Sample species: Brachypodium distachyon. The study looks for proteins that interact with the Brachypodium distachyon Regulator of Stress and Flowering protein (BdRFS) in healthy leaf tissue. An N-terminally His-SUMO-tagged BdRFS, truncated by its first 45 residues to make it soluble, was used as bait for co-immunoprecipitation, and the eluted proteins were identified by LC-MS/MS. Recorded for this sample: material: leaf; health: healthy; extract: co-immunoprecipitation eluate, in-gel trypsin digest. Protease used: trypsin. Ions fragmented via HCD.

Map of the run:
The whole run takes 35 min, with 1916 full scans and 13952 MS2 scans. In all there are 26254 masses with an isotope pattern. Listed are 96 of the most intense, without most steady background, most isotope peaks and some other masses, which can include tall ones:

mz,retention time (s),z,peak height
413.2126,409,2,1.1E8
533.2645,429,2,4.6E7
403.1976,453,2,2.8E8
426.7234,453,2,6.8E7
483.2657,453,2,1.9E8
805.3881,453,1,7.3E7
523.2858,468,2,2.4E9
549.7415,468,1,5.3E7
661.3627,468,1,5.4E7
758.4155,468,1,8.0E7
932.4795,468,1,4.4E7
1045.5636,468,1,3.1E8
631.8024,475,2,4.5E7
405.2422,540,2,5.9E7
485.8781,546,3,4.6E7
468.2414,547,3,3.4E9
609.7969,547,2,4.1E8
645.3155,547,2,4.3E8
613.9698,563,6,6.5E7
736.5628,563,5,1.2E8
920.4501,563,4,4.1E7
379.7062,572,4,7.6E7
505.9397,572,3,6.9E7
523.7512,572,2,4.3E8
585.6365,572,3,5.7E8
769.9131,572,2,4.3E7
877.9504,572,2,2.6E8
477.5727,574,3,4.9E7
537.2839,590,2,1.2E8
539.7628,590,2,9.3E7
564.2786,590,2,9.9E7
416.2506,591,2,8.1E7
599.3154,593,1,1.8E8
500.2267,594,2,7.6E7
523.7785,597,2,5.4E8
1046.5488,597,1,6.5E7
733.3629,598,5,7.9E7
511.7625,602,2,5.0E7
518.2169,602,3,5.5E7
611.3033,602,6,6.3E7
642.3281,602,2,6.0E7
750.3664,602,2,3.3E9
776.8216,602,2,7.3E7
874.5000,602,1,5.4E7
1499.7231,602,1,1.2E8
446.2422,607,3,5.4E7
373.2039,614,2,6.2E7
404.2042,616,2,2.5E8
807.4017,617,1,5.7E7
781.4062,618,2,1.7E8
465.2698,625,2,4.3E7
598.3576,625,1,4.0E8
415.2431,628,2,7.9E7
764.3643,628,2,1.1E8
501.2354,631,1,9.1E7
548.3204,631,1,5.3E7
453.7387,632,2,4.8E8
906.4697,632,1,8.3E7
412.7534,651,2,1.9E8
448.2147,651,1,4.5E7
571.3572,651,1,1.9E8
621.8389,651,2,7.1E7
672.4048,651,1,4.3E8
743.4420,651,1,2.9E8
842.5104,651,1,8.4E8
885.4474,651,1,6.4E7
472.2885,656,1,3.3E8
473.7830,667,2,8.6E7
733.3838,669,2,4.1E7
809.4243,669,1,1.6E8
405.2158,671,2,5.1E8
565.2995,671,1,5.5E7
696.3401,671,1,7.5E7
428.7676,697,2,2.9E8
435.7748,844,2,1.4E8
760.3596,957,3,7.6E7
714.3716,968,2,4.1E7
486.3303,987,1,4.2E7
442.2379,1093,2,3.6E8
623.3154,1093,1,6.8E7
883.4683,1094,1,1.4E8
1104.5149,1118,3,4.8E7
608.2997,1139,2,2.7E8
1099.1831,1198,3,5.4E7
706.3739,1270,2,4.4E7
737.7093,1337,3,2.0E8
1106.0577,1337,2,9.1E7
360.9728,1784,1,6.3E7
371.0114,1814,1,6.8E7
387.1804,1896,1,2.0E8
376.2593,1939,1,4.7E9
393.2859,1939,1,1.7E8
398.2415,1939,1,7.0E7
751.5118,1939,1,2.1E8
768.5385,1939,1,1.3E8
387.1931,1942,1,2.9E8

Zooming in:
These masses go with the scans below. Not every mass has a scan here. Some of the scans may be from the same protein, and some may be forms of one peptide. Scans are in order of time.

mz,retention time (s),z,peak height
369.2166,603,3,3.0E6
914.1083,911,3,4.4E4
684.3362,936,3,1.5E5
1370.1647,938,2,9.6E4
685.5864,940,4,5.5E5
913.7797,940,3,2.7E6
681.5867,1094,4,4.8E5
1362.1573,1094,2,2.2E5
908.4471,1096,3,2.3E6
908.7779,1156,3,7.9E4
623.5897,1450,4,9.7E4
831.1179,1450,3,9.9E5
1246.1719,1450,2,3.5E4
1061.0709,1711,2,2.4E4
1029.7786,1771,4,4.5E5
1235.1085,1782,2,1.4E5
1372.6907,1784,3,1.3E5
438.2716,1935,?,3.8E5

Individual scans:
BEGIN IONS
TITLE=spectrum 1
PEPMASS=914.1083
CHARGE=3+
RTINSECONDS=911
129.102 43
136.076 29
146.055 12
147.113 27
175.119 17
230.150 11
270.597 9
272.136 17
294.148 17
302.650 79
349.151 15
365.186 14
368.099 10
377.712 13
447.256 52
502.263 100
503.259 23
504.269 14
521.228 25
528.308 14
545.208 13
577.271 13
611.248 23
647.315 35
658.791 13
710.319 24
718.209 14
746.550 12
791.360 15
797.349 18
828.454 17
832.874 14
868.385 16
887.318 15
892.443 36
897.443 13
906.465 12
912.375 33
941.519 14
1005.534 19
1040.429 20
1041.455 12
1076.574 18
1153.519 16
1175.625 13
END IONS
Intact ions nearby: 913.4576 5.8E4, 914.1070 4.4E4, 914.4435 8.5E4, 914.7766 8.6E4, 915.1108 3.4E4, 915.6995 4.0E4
Best hit: RDHSDVSN[+0.9840]QLYANYAIGKDVQAM[+15.9949]K (prob. 0.90) / RDHSDVSNQ[+0.9840]LYANYAIGKDVQAM[+15.9949]K (prob. 0.05)
The site of the modification is ambiguous.
Annotation (top candidate): 129.102: y1-H2O, 136.076: imm. Y, 147.113: y1, 230.150: y2-CH4SO, 272.136: b2, 294.148: y2, 349.151: int YAN, 365.186: y3, 528.308: y5-CH4SO, 577.271: b10^2, 611.248: b5, 658.791: b11^2, 710.319: b6, 797.349: b7, 828.454: y8-CH4SO, 832.874: b14^2, 868.385: b15^2, 892.443: y8, 906.465: y16-NH3^2, 912.375: b8, 1005.534: y9, 1040.429: b9, 1076.574: y10, 1153.519: b10

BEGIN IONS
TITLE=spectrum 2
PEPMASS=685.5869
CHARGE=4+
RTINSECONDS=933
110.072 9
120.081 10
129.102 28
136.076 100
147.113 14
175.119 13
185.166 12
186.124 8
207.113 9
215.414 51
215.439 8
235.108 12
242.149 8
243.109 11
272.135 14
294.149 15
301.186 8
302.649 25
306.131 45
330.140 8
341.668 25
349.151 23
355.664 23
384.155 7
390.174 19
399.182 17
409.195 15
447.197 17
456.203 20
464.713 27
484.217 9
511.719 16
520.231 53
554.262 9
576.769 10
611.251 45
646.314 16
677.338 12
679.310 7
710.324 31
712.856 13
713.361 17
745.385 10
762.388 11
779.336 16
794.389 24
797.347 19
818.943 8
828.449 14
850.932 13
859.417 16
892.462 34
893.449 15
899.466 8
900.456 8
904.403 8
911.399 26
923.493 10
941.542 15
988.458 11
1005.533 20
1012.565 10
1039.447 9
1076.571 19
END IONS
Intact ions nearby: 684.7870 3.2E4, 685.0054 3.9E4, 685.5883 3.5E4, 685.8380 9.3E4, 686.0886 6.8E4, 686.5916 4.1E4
Against scan 1, this peptide measures about 0.98 Da lighter. Recurring here: scan 1's b5, b6, b7, y1, y2, y8, y9 and y10. Moved by the same mass, divided by the ion's charge: scan 1's b8 to 911.399, b9 to 1039.447, b10^2 to 576.769.
Best hit: RDHSDVSNQLYANYAIGKDVQAM[+15.9949]K (prob. 0.99)
Annotation: 110.072: imm. H, 129.102: y1-H2O, 136.076: imm. Y, 147.113: y1, 186.124: int GK, 207.113: int YA-CO, 235.108: int YA, 242.149: int QL, 243.109: int NQ, 272.135: b2, 294.149: y2, 301.186: y3-CH4SO, 306.131: b5^2, 330.140: int SNQ, 349.151: int YAN, 355.664: b6^2, 390.174: b7-H2O^2, 399.182: b7^2, 409.195: b3, 447.197: b8-H2O^2, 456.203: b8^2, 511.719: b9-NH3^2, 520.231: b9^2, 576.769: b10^2, 611.251: b5, 677.338: y12^2, 710.324: b6, 712.856: y13^2, 713.361: y13^2 M+1, 779.336: b7-H2O, 794.389: y14^2, 797.347: b7, 818.943: y15-CH4SO^2, 850.932: y15^2, 892.462: y8, 911.399: b8, 941.542: y9-CH4SO, 1005.533: y9, 1039.447: b9, 1076.571: y10

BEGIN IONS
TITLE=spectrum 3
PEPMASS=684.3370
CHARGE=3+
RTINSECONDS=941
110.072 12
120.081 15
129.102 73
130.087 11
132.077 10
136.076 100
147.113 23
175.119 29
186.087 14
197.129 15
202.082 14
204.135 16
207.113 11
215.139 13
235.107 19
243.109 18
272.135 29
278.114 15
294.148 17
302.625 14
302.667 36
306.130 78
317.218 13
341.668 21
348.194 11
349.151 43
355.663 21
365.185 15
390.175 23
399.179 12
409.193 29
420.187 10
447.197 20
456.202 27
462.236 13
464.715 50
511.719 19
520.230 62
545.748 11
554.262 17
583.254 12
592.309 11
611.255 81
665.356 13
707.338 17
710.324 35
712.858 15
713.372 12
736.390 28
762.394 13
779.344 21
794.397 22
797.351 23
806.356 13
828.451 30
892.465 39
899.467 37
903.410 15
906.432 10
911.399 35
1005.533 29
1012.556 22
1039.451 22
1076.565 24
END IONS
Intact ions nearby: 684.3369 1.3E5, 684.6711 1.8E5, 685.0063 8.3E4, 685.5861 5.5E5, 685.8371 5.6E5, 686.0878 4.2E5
Relative to scan 2, this peptide measures about 688.33 Da lighter. The peaks in common include scan 2's b6^2, b7, b7^2, b8, b8^2, b9, b9^2 and y1. Moved by the same mass: that scan's y8 to 204.135 (y2 here).
Best hit: RDHSDVSNQLYANYAIGK (prob. 0.99)
Annotation: 110.072: imm. H, 129.102: y1-H2O, 130.087: y1-NH3, 136.076: imm. Y, 147.113: y1, 186.087: int AN, 202.082: int SN, 204.135: y2, 207.113: int YA-CO, 235.107: int YA, 243.109: int NQ, 272.135: b2, 278.114: int NY, 306.130: b5^2, 317.218: y3, 349.151: int YAN, 355.663: b6^2, 390.175: b7-H2O^2, 399.179: b7^2, 409.193: b3, 420.187: int ANYA, 447.197: b8-H2O^2, 456.202: b8^2, 462.236: int LYAN, 511.719: b9-NH3^2, 520.230: b9^2, 583.254: a5, 611.255: b5, 665.356: y6, 710.324: b6, 736.390: y7, 779.344: b7-H2O, 797.351: b7, 899.467: y8, 911.399: b8, 1012.556: y9, 1039.451: b9

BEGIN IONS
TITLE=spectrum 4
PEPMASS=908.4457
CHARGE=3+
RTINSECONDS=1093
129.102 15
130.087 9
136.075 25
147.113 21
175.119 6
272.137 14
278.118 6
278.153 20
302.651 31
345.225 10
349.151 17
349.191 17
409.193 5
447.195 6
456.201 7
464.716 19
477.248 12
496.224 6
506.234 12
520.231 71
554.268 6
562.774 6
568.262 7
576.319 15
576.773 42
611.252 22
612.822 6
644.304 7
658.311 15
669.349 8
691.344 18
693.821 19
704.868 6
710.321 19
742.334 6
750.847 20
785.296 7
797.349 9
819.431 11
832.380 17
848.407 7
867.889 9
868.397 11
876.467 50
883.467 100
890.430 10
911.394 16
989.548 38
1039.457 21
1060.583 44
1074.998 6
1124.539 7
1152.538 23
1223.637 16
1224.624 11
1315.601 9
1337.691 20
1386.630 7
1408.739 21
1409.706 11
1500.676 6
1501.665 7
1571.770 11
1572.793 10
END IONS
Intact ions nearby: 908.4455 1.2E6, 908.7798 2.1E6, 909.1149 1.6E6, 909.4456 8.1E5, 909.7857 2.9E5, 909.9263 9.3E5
Against scan 2, the neutral mass is about 16.00 Da lighter. Shared peaks include that scan's b6, b7, b8, b8^2, b9, b9^2, b10^2 and y1. Shifted by that mass, divided by the ion's charge: that scan's y2 to 278.153, y8 to 876.467, y9 to 989.548, y10 to 1060.583, y12^2 to 669.349.
Best hit: RDHSDVSNQLYANYAIGKDVQAMK (prob. 0.99)
Annotation: 129.102: y1-H2O, 130.087: y1-NH3, 136.075: imm. Y, 147.113: y1, 272.137: b2, 278.153: y2, 349.151: int YAN, 349.191: y3, 409.193: b3, 447.195: b8-H2O^2, 456.201: b8^2, 477.248: y4, 496.224: b4, 520.231: b9^2, 568.262: b10-NH3^2, 576.319: y5, 576.773: b10^2, 611.252: b5, 658.311: b11^2, 669.349: y12^2, 691.344: y6, 693.821: b12^2, 704.868: y13^2, 710.321: b6, 742.334: b13-NH3^2, 750.847: b13^2, 797.349: b7, 819.431: y7, 832.380: b14^2, 867.889: b15^2, 868.397: b15^2 M+1, 876.467: y8, 911.394: b8, 989.548: y9, 1039.457: b9, 1060.583: y10, 1124.539: a10, 1152.538: b10, 1223.637: y11, 1315.601: b11, 1337.691: y12, 1386.630: b12, 1408.739: y13, 1500.676: b13, 1571.770: y14

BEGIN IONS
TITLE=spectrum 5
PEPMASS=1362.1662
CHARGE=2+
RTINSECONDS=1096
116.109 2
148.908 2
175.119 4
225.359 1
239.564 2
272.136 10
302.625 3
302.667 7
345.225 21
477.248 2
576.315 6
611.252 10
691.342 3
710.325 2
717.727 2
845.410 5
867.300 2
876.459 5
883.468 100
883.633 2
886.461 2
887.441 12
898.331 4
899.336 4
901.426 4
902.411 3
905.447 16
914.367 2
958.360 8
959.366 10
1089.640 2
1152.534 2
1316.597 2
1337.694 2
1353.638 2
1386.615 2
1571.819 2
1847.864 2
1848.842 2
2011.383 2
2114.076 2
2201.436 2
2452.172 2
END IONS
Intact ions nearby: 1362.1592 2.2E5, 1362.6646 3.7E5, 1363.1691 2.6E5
Same neutral mass as scan 4, at another charge and at about the same time. Recurring here: that scan's b6, b10, b12, y4, y5, y6, y8 and y12.
Best hit: RDHSDVSNQLYANYAIGKDVQAMK (prob. 0.90)
Annotation: 272.136: b2, 477.248: y4, 576.315: y5, 611.252: b5, 691.342: y6, 710.325: b6, 876.459: y8, 1152.534: b10, 1337.694: y12, 1353.638: precursor-NH3^2, 1386.615: b12, 1847.864: b16, 2452.172: y22

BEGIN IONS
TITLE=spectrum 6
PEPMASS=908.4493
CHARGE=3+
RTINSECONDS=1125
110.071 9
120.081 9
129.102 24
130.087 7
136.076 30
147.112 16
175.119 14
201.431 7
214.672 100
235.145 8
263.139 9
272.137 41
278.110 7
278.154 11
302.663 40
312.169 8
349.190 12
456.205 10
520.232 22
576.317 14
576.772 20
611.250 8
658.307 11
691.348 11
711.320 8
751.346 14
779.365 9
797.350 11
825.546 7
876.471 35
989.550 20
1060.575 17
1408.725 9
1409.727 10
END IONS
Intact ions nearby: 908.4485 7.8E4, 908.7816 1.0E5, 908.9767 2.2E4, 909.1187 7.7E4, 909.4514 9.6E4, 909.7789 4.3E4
The same neutral mass as scan 5, at another charge and at about the same time. Recurring here: that scan's b2, b5, y5, y6 and y8.
Best hit: RDHSDVSNQLYANYAIGKDVQAMK (prob. 0.99)
Annotation: 110.071: imm. H, 129.102: y1-H2O, 130.087: y1-NH3, 136.076: imm. Y, 147.112: y1, 272.137: b2, 278.154: y2, 349.190: y3, 456.205: b8^2, 520.232: b9^2, 576.317: y5, 576.772: b10^2, 611.250: b5, 658.307: b11^2, 691.348: y6, 797.350: b7, 876.471: y8, 989.550: y9, 1060.575: y10, 1408.725: y13, 1409.727: y13 M+1

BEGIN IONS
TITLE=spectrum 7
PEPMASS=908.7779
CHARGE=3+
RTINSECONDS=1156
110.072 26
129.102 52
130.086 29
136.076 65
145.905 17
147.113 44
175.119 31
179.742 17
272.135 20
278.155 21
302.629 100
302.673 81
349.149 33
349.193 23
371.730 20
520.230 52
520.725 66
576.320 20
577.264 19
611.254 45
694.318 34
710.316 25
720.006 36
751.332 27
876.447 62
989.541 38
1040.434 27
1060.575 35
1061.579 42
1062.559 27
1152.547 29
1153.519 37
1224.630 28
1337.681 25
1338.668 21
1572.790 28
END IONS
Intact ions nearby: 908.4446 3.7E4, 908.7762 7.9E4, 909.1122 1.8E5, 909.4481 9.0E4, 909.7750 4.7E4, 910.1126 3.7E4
Against scan 6, this peptide measures about 0.99 Da heavier. Shared peaks include scan 6's b2, b5, y1, y2, y3, y5, y9 and y10. Moved by the same mass, divided by the ion's charge: that scan's b9^2 to 520.725, b10^2 to 577.264.
Best hit: RDHSDVSNQ[+0.9840]LYANYAIGKDVQAMK (prob. 0.60) / RDHSDVSN[+0.9840]QLYANYAIGKDVQAMK (prob. 0.35)
The site of the modification is ambiguous.
Annotation (top candidate): 110.072: imm. H, 129.102: y1-H2O, 130.086: y1-NH3, 136.076: imm. Y, 147.113: y1, 272.135: b2, 278.155: y2, 349.149: int YAN, 349.193: y3, 520.725: b9^2, 576.320: y5, 577.264: b10^2, 611.254: b5, 694.318: b12^2, 710.316: b6, 751.332: b13^2, 876.447: y8, 989.541: y9, 1040.434: b9, 1060.575: y10, 1061.579: y10 M+1, 1153.519: b10, 1337.681: y12

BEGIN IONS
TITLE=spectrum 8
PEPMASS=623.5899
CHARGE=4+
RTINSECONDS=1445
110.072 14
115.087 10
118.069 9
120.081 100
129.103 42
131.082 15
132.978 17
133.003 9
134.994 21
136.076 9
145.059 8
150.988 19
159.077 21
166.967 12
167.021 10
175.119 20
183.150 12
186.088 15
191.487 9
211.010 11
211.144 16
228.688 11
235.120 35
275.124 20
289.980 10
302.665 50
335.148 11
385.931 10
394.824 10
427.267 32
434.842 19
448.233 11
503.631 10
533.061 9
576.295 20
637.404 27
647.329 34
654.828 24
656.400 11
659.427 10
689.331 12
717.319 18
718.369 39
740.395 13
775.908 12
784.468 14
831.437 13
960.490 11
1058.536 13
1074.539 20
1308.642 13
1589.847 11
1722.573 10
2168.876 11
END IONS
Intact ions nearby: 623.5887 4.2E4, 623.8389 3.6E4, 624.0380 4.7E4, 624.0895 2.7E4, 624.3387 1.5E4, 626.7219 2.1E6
Best hit: GQKIPLFSAAGLPHNEIAAQIC[+57.0215]R (prob. 0.99)
Annotation: 110.072: imm. H, 120.081: imm. F, 131.082: int SA-CO, 159.077: int SA, 175.119: y1, 183.150: int IP-CO, 186.088: b2, 211.144: int IP, 235.120: int PH, 335.148: y2, 427.267: b4, 448.233: y3, 576.295: y4, 637.404: b6, 647.329: y5, 654.828: y11^2, 718.369: y6, 784.468: b7, 831.437: y7, 960.490: y8, 1074.539: y9, 1308.642: y11

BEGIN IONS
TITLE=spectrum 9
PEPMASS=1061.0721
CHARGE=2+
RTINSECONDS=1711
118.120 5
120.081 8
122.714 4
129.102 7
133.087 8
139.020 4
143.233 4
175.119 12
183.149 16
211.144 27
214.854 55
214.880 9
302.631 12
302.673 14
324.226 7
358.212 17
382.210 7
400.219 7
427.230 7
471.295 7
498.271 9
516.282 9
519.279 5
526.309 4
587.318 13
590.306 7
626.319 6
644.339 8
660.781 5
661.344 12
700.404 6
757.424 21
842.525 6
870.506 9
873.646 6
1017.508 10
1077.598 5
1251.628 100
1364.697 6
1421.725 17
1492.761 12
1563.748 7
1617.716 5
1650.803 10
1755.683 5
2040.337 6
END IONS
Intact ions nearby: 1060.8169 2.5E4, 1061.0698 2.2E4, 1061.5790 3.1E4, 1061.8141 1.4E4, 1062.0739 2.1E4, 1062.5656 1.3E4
Best hit: IPLFSAAGLPHNEIAAQICR (prob. 0.99)
Annotation: 120.081: imm. F, 175.119: y1, 183.149: a2, 211.144: b2, 324.226: b3, 358.212: int PLF, 471.295: b4, 516.282: int PLFSA, 519.279: y4, 587.318: int PLFSAA, 590.306: y5, 626.319: y11^2, 661.344: y6, 700.404: b7, 757.424: b8, 870.506: b9, 1017.508: y9, 1251.628: y11, 1364.697: y12, 1421.725: y13, 1492.761: y14

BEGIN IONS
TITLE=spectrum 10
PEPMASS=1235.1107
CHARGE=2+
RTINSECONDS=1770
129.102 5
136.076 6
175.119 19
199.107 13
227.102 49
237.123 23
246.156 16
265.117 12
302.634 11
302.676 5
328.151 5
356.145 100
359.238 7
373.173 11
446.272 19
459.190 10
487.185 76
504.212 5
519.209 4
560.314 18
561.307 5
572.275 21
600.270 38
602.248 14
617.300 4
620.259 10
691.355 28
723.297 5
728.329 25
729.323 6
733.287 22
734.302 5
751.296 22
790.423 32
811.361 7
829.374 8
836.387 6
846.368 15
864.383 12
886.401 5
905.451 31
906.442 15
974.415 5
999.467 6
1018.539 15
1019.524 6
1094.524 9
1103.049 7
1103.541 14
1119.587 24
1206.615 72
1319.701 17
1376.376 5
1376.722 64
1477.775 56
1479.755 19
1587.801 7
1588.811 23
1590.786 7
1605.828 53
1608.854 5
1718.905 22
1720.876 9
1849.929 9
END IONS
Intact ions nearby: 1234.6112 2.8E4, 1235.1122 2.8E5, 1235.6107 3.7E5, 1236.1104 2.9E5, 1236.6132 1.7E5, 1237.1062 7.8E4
Best hit: TYPEEMIQTGISTIDVMNSIAR (prob. 0.99)
Annotation: 136.076: imm. Y, 175.119: y1, 199.107: int PE-CO, 227.102: int PE, 237.123: a2, 246.156: y2, 265.117: b2, 356.145: int PEE, 359.238: y3, 446.272: y4, 487.185: int PEEM, 519.209: int YPEE, 560.314: y5, 600.270: int PEEMI, 602.248: b5-H2O, 620.259: b5, 691.355: y6, 723.297: a6, 728.329: int PEEMIQ, 733.287: b6-H2O, 751.296: b6, 790.423: y7, 836.387: a7, 846.368: b7-H2O, 864.383: b7, 905.451: y8, 1018.539: y9, 1094.524: y20-NH3^2, 1103.049: y20^2, 1119.587: y10, 1206.615: y11, 1319.701: y12, 1376.722: y13, 1477.775: y14, 1587.801: y15-H2O, 1588.811: y15-NH3, 1605.828: y15, 1718.905: y16

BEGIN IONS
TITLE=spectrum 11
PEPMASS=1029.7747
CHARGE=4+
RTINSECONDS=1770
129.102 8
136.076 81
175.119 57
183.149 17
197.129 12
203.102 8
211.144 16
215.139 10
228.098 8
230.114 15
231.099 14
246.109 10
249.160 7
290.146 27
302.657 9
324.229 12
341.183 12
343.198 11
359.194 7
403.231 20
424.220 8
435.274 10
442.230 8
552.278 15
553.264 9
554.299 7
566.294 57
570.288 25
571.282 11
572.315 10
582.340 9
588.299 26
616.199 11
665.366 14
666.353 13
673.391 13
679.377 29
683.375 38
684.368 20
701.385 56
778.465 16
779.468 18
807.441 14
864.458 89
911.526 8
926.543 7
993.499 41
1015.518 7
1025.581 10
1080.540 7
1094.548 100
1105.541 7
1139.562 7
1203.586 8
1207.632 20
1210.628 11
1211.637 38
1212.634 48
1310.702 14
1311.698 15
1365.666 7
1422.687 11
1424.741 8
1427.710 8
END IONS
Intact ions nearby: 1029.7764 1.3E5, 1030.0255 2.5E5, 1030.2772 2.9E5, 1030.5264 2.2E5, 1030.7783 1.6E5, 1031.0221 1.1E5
Best hit: TGSITQIPILTM[+15.9949]PNDDITHPTPDLTGYITEGQIYIDR (prob. 0.90)
Annotation: 136.076: imm. Y, 175.119: y1, 183.149: int IP-CO, 197.129: int IT-H2O, 203.102: int TE-CO, 211.144: int IP, 215.139: int IT, 228.098: b3-H2O, 230.114: int TQ, 231.099: int TE, 246.109: b3, 290.146: y2, 324.229: int IPI, 341.183: b4-H2O, 343.198: int ITQ, 359.194: b4, 403.231: y3, 424.220: y7-NH3^2, 442.230: b5-H2O, 566.294: y4, 570.288: b6-H2O, 572.315: int PILTM[+15.9949], 588.299: b6, 673.391: a7, 679.377: y5, 683.375: b7-H2O, 701.385: b7, 807.441: y6, 864.458: y7, 911.526: b9, 993.499: y8, 1094.548: y9, 1207.632: y10, 1422.687: y25^2, 1427.710: y12

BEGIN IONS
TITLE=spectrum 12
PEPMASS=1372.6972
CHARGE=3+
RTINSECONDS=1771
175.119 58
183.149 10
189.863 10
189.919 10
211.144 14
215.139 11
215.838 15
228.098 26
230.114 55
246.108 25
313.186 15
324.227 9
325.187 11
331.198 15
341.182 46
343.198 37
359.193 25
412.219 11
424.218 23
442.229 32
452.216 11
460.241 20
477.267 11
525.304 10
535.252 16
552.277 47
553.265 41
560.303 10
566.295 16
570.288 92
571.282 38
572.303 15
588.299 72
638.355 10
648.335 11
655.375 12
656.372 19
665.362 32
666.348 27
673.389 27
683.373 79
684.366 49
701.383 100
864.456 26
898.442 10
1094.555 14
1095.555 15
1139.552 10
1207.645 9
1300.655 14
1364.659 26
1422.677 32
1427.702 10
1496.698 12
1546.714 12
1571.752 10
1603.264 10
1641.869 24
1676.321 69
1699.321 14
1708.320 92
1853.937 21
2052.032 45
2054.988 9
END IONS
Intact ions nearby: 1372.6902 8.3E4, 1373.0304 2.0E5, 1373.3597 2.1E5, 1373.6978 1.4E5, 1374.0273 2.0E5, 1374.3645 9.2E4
Same neutral mass as scan 11, in a different charge state and at about the same time. Recurring here: scan 11's b7, y1, y4, y7, y9, y10, y12 and y25^2.
Best hit: TGSITQIPILTM[+15.9949]PNDDITHPTPDLTGYITEGQIYIDR (prob. 0.90)
Annotation: 175.119: y1, 183.149: int IP-CO, 211.144: int IP, 215.139: int IT, 228.098: b3-H2O, 230.114: int TQ, 246.108: b3, 324.227: int IPI, 325.187: int ITQ-H2O, 331.198: a4, 341.182: b4-H2O, 343.198: int ITQ, 359.193: b4, 424.218: y7-NH3^2, 442.229: b5-H2O, 460.241: b5, 560.303: a6, 566.295: y4, 570.288: b6-H2O, 571.282: b6-NH3, 588.299: b6, 673.389: a7, 683.373: b7-H2O, 684.366: b7-NH3, 701.383: b7, 864.456: y7, 1094.555: y9, 1095.555: y9 M+1, 1207.645: y10, 1364.659: b26-H2O^2, 1422.677: y25^2, 1427.702: y12, 1546.714: y27^2, 1603.264: y28^2, 1641.869: y14, 1699.321: y30-H2O^2, 1708.320: y30^2, 1853.937: y16, 2052.032: y18

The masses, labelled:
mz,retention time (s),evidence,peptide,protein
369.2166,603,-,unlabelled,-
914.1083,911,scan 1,RDHSDVSN[+0.9840]QLYANYAIGKDVQAM[+15.9949]K (site uncertain),Vacuolar proton pump subunit B (I1GXV6)
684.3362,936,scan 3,RDHSDVSNQLYANYAIGK,Vacuolar proton pump subunit B (I1GXV6)
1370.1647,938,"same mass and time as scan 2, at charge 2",RDHSDVSNQLYANYAIGKDVQAM[+15.9949]K,Vacuolar proton pump subunit B (I1GXV6)
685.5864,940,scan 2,RDHSDVSNQLYANYAIGKDVQAM[+15.9949]K,Vacuolar proton pump subunit B (I1GXV6)
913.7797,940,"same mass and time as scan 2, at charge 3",RDHSDVSNQLYANYAIGKDVQAM[+15.9949]K,Vacuolar proton pump subunit B (I1GXV6)
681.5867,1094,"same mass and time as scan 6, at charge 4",RDHSDVSNQLYANYAIGKDVQAMK,Vacuolar proton pump subunit B (I1GXV6)
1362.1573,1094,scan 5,RDHSDVSNQLYANYAIGKDVQAMK,Vacuolar proton pump subunit B (I1GXV6)
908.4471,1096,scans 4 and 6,RDHSDVSNQLYANYAIGKDVQAMK,Vacuolar proton pump subunit B (I1GXV6)
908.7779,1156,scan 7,RDHSDVSNQ[+0.9840]LYANYAIGKDVQAMK (site uncertain),Vacuolar proton pump subunit B (I1GXV6)
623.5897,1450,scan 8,GQKIPLFSAAGLPHNEIAAQIC[+57.0215]R,Vacuolar proton pump subunit B (I1GXV6)
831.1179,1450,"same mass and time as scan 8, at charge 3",GQKIPLFSAAGLPHNEIAAQIC[+57.0215]R,Vacuolar proton pump subunit B (I1GXV6)
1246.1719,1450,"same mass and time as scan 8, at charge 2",GQKIPLFSAAGLPHNEIAAQIC[+57.0215]R,Vacuolar proton pump subunit B (I1GXV6)
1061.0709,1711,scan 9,IPLFSAAGLPHNEIAAQICR,Vacuolar proton pump subunit B (I1GXV6)
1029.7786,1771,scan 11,TGSITQIPILTM[+15.9949]PNDDITHPTPDLTGYITEGQIYIDR,Vacuolar proton pump subunit B (I1GXV6)
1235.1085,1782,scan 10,TYPEEMIQTGISTIDVMNSIAR,Vacuolar proton pump subunit B (I1GXV6)
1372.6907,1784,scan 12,TGSITQIPILTM[+15.9949]PNDDITHPTPDLTGYITEGQIYIDR,Vacuolar proton pump subunit B (I1GXV6)
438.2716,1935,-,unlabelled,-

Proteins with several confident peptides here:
- Scans 1, 2, 3, 4, 5, 6, 7, 8, 9, 10, 11 and 12: 6 peptides of Vacuolar proton pump subunit B (LOC100835507, I1GXV6). These scans cover residues 138-182, 323-359 and 391-414 of its 488 residues.